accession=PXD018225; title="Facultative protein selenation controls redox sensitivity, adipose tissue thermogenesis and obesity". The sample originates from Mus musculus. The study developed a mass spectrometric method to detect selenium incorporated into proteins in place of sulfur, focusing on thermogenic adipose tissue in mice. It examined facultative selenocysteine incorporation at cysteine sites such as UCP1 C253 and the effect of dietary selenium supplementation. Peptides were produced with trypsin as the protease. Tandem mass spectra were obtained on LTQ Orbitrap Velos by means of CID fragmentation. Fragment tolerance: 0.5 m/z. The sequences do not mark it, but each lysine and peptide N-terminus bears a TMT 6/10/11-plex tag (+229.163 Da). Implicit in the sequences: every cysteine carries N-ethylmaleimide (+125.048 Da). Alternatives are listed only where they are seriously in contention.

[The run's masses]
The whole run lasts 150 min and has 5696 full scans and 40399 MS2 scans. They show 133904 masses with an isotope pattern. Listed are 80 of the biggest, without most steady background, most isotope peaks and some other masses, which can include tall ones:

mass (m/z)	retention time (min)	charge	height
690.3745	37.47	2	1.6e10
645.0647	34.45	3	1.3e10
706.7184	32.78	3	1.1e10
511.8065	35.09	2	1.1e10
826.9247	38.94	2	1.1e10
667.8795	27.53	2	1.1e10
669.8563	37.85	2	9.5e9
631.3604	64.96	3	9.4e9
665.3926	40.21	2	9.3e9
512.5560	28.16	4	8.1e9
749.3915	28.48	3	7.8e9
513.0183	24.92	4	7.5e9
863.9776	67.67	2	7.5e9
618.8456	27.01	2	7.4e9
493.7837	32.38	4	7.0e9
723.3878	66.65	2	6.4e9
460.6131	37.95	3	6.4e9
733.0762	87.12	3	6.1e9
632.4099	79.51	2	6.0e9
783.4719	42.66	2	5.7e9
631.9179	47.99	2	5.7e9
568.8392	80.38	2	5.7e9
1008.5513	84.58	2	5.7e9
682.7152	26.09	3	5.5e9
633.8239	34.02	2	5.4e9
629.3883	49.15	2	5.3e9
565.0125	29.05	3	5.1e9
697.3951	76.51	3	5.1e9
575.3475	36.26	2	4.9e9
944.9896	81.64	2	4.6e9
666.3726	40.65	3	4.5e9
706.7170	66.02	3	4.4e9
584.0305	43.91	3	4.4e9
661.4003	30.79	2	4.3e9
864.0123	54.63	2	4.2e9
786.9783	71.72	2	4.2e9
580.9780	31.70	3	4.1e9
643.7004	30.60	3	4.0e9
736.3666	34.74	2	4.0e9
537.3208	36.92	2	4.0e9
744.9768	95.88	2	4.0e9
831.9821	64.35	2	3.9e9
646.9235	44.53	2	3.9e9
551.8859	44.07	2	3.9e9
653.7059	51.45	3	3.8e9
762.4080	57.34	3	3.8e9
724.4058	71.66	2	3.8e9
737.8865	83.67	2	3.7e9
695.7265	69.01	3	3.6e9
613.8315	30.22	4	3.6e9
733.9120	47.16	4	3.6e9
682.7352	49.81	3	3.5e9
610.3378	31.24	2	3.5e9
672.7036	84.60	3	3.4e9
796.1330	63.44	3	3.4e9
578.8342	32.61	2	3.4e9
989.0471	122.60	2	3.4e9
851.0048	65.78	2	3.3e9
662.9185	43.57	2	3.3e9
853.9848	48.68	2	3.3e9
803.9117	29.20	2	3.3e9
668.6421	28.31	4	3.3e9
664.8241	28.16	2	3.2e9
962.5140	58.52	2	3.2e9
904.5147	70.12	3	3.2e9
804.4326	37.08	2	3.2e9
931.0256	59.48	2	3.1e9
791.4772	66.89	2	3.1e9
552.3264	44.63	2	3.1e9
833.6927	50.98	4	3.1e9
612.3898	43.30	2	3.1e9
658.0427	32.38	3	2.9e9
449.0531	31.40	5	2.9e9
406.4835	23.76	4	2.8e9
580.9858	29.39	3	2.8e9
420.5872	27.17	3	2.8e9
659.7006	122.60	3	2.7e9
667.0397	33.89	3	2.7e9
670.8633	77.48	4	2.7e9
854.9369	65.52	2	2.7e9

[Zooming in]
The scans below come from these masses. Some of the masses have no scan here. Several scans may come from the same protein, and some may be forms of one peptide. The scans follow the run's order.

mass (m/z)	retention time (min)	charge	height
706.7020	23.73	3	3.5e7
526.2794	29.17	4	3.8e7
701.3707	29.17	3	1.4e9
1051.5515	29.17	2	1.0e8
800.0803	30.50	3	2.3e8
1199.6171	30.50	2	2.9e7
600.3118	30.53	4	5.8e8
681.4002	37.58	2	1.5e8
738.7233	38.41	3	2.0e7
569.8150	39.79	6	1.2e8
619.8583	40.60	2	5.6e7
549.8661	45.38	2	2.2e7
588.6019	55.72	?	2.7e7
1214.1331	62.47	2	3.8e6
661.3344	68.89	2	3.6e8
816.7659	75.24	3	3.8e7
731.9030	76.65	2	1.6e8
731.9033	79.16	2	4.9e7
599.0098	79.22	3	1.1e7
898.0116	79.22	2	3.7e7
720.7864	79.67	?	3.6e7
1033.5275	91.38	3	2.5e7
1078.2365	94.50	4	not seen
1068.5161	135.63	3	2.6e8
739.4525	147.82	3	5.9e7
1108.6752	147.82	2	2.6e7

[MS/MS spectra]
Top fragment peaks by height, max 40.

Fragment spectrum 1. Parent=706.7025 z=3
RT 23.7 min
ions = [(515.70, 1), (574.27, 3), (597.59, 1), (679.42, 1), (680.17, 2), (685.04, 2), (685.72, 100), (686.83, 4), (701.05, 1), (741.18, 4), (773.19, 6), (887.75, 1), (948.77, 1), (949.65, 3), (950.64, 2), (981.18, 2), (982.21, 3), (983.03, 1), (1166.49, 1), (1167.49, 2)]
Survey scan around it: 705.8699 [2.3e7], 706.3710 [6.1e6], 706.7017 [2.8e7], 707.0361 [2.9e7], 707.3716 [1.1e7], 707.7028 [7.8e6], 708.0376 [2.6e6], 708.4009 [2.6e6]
Best candidate: DNDKVYSCSM[Oxidation]K (very likely)
Fragment ions: [(574.27, "b3"), (773.19, "y8++")]

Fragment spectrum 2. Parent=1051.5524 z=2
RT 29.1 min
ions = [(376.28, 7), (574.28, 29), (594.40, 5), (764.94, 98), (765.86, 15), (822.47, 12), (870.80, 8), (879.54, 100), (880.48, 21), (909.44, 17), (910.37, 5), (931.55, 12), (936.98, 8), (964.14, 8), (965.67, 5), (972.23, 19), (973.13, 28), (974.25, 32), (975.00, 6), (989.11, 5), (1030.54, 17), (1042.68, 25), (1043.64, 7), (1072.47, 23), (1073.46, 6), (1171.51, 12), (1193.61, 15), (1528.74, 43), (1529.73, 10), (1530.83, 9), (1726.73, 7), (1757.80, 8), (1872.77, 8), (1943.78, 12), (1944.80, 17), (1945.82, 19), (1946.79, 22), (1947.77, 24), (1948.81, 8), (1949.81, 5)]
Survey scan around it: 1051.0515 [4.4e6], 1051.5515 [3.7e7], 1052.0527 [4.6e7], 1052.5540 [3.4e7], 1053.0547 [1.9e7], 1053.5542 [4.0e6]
Best candidate: DNDKVYSCSMK (near certain)
Fragment ions: [(376.28, "y1"), (574.28, "b3"), (594.40, "y3"), (764.94, "y8++"), (822.47, "y4"), (879.54, "y10++"), (909.44, "y5"), (910.37, "y5 isotope"), (931.55, "b4"), (1030.54, "b5"), (1042.68, "p-H2O++"), (1072.47, "y6"), (1073.46, "y6 isotope"), (1171.51, "y7"), (1193.61, "b6"), (1528.74, "y8"), (1529.73, "y8 isotope"), (1726.73, "b10"), (1757.80, "y10")]

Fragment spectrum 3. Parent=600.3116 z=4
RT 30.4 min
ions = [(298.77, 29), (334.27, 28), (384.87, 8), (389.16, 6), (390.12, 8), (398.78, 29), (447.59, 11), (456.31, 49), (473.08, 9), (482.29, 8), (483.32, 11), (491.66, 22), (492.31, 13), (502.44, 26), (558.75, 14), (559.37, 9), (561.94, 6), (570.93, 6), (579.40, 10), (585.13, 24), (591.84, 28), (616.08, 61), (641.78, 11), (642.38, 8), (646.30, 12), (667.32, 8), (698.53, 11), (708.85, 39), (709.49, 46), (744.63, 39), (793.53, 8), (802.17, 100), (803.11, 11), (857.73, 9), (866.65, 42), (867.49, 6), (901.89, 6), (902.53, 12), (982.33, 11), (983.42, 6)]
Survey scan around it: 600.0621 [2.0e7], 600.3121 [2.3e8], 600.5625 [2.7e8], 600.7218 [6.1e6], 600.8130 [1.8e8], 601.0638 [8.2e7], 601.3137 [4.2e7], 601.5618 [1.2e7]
Best candidate: HDNAEDAWNLKQEVDR (near certain)
Fragment ions: [(298.77, "b3++"), (334.27, "b4++"), (389.16, "y3"), (398.78, "b5++"), (456.31, "b6++"), (473.08, "y9+++"), (482.29, "b2"), (491.66, "b7++"), (502.44, "y6++"), (558.75, "y7++"), (585.13, "b8++ or b11+++"), (616.08, "y8++"), (641.78, "b9++"), (646.30, "y5"), (667.32, "b4"), (698.53, "b10++"), (708.85, "y9++"), (744.63, "y10++"), (802.17, "y11++"), (866.65, "y12++"), (901.89, "y13++"), (982.33, "b7"), (983.42, "b7 isotope")]

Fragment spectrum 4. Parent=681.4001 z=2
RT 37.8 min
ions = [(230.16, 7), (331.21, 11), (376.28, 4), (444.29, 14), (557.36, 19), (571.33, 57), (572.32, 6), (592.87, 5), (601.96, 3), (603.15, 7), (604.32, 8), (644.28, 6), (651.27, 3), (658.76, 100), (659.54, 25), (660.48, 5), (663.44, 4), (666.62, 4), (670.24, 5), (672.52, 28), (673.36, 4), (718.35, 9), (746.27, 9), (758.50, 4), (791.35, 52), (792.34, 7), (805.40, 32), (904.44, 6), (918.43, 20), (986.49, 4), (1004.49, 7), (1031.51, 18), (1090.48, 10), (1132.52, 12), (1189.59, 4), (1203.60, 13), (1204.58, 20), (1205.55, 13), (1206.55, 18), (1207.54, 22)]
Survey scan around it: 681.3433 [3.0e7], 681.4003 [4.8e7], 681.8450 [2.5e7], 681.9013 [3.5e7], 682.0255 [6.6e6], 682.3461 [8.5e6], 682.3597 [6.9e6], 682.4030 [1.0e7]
Best candidate: TLLSNCK (near certain)
Fragment ions: [(331.21, "b1"), (376.28, "y1"), (444.29, "b2"), (557.36, "b3"), (604.32, "y2"), (644.28, "b4"), (672.52, "p-H2O++"), (718.35, "y3"), (758.50, "b5"), (805.40, "y4"), (918.43, "y5"), (986.49, "b6"), (1031.51, "y6")]

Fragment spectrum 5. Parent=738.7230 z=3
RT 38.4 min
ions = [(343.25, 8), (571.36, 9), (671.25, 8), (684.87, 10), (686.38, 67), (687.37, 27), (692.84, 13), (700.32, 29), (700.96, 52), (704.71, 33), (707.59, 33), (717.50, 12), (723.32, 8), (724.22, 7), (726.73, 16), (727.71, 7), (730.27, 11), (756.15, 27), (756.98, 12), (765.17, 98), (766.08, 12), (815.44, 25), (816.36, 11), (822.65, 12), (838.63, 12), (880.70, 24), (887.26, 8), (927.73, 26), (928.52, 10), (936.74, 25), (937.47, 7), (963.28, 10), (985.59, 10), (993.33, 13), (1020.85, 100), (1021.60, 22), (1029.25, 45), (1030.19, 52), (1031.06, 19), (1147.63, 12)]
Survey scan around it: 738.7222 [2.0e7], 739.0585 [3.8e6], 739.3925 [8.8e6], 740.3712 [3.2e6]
Best candidate: IVEDEPNKICEADR (near certain)
Fragment ions: [(571.36, "b3"), (686.38, "b4"), (687.37, "b4 isotope"), (692.84, "b8++"), (700.32, "y9++ or y5-H2O"), (765.17, "y10++"), (815.44, "b5"), (816.36, "b5 isotope"), (822.65, "y11++"), (887.26, "y12++"), (927.73, "b11++ or y13-H2O++"), (936.74, "y13++"), (963.28, "b12++"), (1020.85, "b13++")]

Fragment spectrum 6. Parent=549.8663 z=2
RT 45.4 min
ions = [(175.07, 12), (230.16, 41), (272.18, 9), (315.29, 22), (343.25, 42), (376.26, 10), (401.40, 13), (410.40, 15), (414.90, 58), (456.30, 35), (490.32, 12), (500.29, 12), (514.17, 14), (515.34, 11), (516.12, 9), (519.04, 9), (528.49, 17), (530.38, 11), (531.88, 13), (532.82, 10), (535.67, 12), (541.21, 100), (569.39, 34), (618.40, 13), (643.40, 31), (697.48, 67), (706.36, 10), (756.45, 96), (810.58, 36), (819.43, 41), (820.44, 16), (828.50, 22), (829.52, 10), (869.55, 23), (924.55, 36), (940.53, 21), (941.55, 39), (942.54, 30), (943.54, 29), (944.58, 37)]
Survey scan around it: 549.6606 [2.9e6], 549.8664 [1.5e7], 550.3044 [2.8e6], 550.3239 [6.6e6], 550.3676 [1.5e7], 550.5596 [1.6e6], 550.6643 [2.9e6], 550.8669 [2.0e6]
Best candidate: IILQLNR (very likely); alternatively LLLQLNR (long shot)
These differ only by I and L, which have the same mass.
Fragment ions under the best match: [(175.07, "y1"), (272.18, "y2-NH3"), (315.29, "a1"), (343.25, "b1"), (456.30, "b2"), (530.38, "y4"), (541.21, "p-H2O++"), (569.39, "b3"), (643.40, "y5"), (697.48, "b4"), (756.45, "y6"), (810.58, "b5"), (924.55, "b6")]

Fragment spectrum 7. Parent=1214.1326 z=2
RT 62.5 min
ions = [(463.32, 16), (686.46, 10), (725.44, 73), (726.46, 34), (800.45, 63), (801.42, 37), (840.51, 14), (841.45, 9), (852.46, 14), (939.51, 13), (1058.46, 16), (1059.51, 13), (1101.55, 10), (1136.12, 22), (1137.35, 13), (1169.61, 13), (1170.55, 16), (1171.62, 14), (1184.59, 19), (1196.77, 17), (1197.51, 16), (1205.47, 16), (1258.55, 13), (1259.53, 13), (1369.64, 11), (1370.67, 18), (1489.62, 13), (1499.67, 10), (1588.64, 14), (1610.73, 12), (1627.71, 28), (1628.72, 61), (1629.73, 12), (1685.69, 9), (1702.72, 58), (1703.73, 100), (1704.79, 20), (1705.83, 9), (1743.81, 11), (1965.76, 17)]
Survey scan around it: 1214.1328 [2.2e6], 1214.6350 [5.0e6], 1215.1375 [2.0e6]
Best candidate: LRGEDEEAEMVVDYVSK (very likely)
Fragment ions: [(463.32, "y2"), (725.44, "y4"), (726.46, "y4 isotope"), (800.45, "b5"), (801.42, "b5 isotope"), (840.51, "y5"), (841.45, "y5 isotope"), (939.51, "y6"), (1058.46, "b7"), (1101.55, "a8"), (1169.61, "y8"), (1258.55, "b9"), (1259.53, "b9 isotope"), (1369.64, "y10"), (1610.73, "y12-NH3"), (1627.71, "y12"), (1702.72, "b13")]

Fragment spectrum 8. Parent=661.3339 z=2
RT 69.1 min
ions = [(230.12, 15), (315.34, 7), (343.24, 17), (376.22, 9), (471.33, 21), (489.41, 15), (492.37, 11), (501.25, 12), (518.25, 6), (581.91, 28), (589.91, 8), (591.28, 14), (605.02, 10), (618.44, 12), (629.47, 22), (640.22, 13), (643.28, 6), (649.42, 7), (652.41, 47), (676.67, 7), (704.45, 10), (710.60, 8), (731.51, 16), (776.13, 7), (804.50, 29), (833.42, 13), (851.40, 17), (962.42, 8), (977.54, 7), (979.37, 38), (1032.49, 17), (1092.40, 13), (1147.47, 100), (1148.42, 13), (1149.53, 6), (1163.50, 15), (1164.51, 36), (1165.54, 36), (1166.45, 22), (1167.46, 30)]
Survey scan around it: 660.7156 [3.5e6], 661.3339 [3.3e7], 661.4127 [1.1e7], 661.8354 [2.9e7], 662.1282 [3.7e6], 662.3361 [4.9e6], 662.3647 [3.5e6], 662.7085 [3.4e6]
Best candidate: LQWFCDR (very likely)
Fragment ions: [(315.34, "a1"), (343.24, "b1"), (471.33, "b2"), (501.25, "y3-NH3"), (518.25, "y3"), (629.47, "a3"), (640.22, "b3-NH3"), (652.41, "p-H2O++"), (804.50, "b4"), (833.42, "y5-H2O"), (851.40, "y5"), (962.42, "y6-NH3"), (979.37, "y6"), (1032.49, "b5"), (1147.47, "b6"), (1148.42, "b6 isotope")]

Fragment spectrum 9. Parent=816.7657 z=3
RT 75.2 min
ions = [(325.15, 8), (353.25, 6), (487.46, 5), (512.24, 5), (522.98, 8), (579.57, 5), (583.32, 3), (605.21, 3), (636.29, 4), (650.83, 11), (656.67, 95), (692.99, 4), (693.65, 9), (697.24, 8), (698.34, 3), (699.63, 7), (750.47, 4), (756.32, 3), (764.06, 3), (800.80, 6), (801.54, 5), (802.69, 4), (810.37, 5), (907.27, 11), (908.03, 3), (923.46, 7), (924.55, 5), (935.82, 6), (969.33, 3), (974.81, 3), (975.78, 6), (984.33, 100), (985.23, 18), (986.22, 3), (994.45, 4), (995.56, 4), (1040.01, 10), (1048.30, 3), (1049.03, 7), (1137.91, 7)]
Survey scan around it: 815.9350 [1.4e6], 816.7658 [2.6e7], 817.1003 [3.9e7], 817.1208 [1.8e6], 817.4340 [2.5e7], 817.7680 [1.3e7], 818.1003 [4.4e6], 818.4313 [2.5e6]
Best candidate: Q[Ammonia-loss]AGIEPGPDTYLALLNAHAER (long shot)
Fragment ions: [(512.24, "y4"), (522.98, "y14-H2O+++ or y14-NH3+++"), (583.32, "y5"), (697.24, "y6"), (698.34, "y6 isotope"), (810.37, "y7"), (923.46, "y8"), (994.45, "y9")]

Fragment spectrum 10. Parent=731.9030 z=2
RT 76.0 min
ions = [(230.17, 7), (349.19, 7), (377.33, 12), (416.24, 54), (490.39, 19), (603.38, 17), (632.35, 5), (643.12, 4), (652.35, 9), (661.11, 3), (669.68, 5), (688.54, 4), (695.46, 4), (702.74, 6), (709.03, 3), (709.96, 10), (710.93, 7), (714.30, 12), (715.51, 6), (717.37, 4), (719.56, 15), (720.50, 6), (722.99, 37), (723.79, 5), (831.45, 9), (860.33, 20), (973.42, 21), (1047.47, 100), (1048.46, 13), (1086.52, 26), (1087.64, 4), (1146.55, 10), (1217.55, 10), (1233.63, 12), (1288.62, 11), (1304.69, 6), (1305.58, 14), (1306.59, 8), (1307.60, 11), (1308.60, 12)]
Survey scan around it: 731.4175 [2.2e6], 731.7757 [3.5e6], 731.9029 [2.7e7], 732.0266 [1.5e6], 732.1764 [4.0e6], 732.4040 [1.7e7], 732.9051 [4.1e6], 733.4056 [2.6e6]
Best candidate: FLICTDVAAR (near certain)
Fragment ions: [(349.19, "a1"), (377.33, "b1"), (416.24, "y4"), (490.39, "b2"), (603.38, "b3"), (632.35, "y6"), (722.99, "p-H2O++"), (831.45, "b4"), (860.33, "y7"), (973.42, "y8"), (1047.47, "b6"), (1048.46, "b6 isotope"), (1086.52, "y9"), (1087.64, "y9 isotope"), (1146.55, "b7"), (1217.55, "b8"), (1288.62, "b9")]

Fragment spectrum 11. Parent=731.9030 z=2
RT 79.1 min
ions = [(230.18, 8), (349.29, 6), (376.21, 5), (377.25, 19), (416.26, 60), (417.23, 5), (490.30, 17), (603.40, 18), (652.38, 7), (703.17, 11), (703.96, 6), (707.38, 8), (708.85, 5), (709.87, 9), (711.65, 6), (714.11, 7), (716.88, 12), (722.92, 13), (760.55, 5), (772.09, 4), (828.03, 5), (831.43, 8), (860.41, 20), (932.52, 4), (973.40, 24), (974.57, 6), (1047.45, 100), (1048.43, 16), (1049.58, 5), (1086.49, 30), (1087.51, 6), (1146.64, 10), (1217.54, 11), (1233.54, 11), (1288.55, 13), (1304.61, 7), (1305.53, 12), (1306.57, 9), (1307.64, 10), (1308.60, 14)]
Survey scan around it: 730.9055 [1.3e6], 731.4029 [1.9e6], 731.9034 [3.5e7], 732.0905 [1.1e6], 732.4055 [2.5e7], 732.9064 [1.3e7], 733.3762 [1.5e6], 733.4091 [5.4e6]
Same precursor as scan 10, but 3 min later. The peaks in common include that scan's b6, b7, b8, b9, y4, y7, y8 and y9.
Best candidate: FLICTDVAAR (near certain)
Fragment ions: [(349.29, "a1"), (377.25, "b1"), (416.26, "y4"), (417.23, "y4 isotope"), (490.30, "b2"), (603.40, "b3"), (722.92, "p-H2O++"), (831.43, "b4"), (860.41, "y7"), (932.52, "b5"), (973.40, "y8"), (974.57, "y8 isotope"), (1047.45, "b6"), (1048.43, "b6 isotope"), (1086.49, "y9"), (1087.51, "y9 isotope"), (1146.64, "b7"), (1217.54, "b8"), (1288.55, "b9")]

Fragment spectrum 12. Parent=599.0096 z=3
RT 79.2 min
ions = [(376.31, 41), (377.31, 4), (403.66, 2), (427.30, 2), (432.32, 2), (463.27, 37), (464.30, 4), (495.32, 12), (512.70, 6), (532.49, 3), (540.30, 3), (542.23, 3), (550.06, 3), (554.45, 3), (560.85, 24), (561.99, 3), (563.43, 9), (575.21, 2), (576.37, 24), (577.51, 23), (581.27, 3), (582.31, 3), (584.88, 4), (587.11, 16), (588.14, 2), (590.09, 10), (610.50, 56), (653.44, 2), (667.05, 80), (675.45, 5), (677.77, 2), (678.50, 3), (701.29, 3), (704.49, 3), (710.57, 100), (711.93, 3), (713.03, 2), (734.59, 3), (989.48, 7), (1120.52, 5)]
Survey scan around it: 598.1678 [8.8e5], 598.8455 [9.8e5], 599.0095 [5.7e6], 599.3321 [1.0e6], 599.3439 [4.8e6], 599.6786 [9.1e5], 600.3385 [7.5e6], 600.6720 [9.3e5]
Best candidate: EESFGPIMVISK (near certain)
Fragment ions: [(376.31, "y1"), (377.31, "y1 isotope"), (463.27, "y2"), (464.30, "y2 isotope"), (495.32, "b7++"), (560.85, "b8++"), (575.21, "b3"), (576.37, "y3"), (610.50, "b9++"), (667.05, "b10++"), (675.45, "y4"), (710.57, "b11++"), (989.48, "b7"), (1120.52, "b8")]

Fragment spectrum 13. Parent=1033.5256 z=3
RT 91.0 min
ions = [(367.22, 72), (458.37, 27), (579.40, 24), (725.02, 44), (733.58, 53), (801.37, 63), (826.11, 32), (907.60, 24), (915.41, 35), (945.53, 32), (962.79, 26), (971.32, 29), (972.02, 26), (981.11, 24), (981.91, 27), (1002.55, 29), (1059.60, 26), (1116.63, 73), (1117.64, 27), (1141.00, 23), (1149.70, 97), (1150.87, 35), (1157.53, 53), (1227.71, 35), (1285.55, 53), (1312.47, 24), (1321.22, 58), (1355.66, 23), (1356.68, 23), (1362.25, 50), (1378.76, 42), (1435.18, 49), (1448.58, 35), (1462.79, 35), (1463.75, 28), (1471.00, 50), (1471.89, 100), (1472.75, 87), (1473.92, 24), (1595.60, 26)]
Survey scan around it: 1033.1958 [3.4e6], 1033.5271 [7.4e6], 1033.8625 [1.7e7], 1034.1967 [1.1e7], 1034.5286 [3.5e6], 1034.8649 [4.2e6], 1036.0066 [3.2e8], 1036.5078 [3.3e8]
Best candidate: IDCDNLEQYFMQQGGGPDKK (near certain)
Fragment ions: [(367.22, "y2++"), (458.37, "b2 or b5++"), (579.40, "b7++"), (733.58, "y2"), (801.37, "b4"), (826.11, "y11++"), (907.60, "y12++"), (915.41, "b5"), (945.53, "y4"), (962.79, "y13-H2O++ or y13-NH3++"), (971.32, "y13++"), (1002.55, "y5"), (1059.60, "y6"), (1116.63, "y7"), (1117.64, "y7 isotope"), (1141.00, "y16-NH3++ or y16-H2O++"), (1149.70, "y16++"), (1157.53, "b7"), (1227.71, "y8-NH3"), (1285.55, "b8"), (1321.22, "y18++"), (1355.66, "y9-NH3"), (1356.68, "y9-NH3 isotope"), (1362.25, "b19++"), (1378.76, "y19++"), (1448.58, "b9"), (1595.60, "b10")]

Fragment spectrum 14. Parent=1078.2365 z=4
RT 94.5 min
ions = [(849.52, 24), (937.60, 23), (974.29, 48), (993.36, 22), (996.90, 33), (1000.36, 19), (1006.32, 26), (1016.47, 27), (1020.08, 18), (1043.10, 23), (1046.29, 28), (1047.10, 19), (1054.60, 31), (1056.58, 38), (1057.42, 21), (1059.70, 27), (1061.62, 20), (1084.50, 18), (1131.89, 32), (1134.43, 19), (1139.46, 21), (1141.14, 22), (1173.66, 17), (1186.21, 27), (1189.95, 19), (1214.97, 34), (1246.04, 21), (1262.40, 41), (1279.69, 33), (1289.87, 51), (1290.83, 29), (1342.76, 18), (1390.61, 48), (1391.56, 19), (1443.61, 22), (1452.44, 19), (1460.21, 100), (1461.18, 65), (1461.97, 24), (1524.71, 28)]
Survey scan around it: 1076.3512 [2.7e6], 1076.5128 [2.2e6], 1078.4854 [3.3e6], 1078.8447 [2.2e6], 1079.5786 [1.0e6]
Best candidate: not identified

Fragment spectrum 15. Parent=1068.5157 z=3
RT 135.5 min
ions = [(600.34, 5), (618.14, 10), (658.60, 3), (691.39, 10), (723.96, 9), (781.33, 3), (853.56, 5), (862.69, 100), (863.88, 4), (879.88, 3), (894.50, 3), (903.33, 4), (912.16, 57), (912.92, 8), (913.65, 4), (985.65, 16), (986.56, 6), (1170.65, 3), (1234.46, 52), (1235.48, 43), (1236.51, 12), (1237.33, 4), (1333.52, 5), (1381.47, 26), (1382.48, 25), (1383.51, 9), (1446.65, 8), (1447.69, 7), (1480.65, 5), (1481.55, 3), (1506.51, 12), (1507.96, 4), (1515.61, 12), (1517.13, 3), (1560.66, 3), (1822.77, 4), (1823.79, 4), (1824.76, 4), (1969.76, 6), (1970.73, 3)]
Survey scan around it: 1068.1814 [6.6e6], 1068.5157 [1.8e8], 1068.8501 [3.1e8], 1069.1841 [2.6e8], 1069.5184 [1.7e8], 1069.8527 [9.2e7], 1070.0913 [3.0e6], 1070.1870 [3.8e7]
Best candidate: VGVDPDQETYINYVFPCFDSAQSVR (very likely)
Fragment ions: [(600.34, "b4"), (618.14, "y10++"), (691.39, "y11++"), (723.96, "b11++"), (781.33, "b12++"), (853.56, "b13-H2O++"), (862.69, "b13++"), (879.88, "y14++"), (912.16, "b14++"), (985.65, "b15++"), (1170.65, "b9"), (1234.46, "y10"), (1235.48, "y10 isotope"), (1333.52, "b10"), (1381.47, "y11"), (1382.48, "y11 isotope"), (1446.65, "b11"), (1447.69, "b11 isotope"), (1480.65, "y12"), (1481.55, "y12 isotope"), (1506.51, "b24-H2O++ or b24-NH3++"), (1515.61, "b24++"), (1560.66, "b12"), (1822.77, "b14"), (1823.79, "b14 isotope"), (1969.76, "b15"), (1970.73, "b15 isotope")]

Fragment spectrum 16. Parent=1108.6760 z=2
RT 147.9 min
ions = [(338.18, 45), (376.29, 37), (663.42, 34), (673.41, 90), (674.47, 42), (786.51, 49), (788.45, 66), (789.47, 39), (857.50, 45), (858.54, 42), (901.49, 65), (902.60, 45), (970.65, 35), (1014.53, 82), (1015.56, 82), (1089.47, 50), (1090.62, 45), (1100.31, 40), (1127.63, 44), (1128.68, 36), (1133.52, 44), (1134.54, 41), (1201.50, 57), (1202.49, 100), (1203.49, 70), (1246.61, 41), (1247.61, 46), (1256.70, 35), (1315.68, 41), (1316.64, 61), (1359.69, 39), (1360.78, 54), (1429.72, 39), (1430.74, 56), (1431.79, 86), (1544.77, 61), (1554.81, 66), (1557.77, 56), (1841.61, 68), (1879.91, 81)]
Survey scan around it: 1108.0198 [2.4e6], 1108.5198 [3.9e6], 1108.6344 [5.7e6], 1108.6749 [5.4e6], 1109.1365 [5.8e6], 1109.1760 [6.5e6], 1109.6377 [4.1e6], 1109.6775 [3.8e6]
Best candidate: LEDTAFQVLLALPLSK (very likely)
Fragment ions: [(376.29, "y1"), (673.41, "y4"), (674.47, "y4 isotope"), (786.51, "y5"), (857.50, "y6"), (970.65, "y7"), (1133.52, "b8"), (1246.61, "b9"), (1359.69, "b10"), (1430.74, "b11")]

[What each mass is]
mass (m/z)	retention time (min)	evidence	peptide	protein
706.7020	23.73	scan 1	DNDKVYSCSM[Oxidation]K	Lrpprc
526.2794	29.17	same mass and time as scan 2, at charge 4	DNDKVYSCSMK	Lrpprc
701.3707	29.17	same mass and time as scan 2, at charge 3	DNDKVYSCSMK	Lrpprc
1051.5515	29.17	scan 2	DNDKVYSCSMK	Lrpprc
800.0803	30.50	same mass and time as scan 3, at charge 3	HDNAEDAWNLKQEVDR	Lrpprc
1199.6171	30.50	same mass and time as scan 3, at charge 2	HDNAEDAWNLKQEVDR	Lrpprc
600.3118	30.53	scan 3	HDNAEDAWNLKQEVDR	Lrpprc
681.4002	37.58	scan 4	TLLSNCK	Lrpprc
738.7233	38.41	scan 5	IVEDEPNKICEADR	Cse1l
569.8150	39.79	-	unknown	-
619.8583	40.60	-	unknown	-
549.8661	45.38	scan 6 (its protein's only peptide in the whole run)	IILQLNR	Card19 (or a close relative) (rests on one peptide)
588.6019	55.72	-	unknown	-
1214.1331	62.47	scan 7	LRGEDEEAEMVVDYVSK	Aldh1l2
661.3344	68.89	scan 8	LQWFCDR	Lrpprc
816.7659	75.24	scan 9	Q[Ammonia-loss]AGIEPGPDTYLALLNAHAER (only a guess)	Lrpprc, if the peptide is right
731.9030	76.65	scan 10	FLICTDVAAR	Ddx1
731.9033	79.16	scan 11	FLICTDVAAR	Ddx1
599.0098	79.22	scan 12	EESFGPIMVISK	Aldh1l2
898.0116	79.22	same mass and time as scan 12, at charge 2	EESFGPIMVISK	Aldh1l2
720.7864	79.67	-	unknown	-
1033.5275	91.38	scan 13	IDCDNLEQYFMQQGGGPDKK	Ddx1
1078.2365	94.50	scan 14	unknown	-
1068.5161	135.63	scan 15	VGVDPDQETYINYVFPCFDSAQSVR	Lrpprc
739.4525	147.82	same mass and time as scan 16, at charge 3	LEDTAFQVLLALPLSK	Lrpprc
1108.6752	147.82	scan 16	LEDTAFQVLLALPLSK	Lrpprc

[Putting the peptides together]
- Scans 1, 2, 3, 4, 8, 15 and 16: 6 peptides of Leucine-rich PPR motif-containing protein, mitochondrial (Lrpprc, Q6PB66). These scans cover residues 349-364, 467-491, 723-738, 922-928, 1037-1043 and 1314-1324 of its 1392 residues. Scan 9 may belong here too.
- Scans 7 and 12: 2 peptides of Mitochondrial 10-formyltetrahydrofolate dehydrogenase (Aldh1l2, Q8K009). These scans cover residues 416-432 and 824-835 of its 923 residues.
- Scans 10, 11 and 13: 2 peptides of ATP-dependent RNA helicase DDX1 (Ddx1, Q91VR5). These scans cover residues 517-536 and 568-577 of its 740 residues.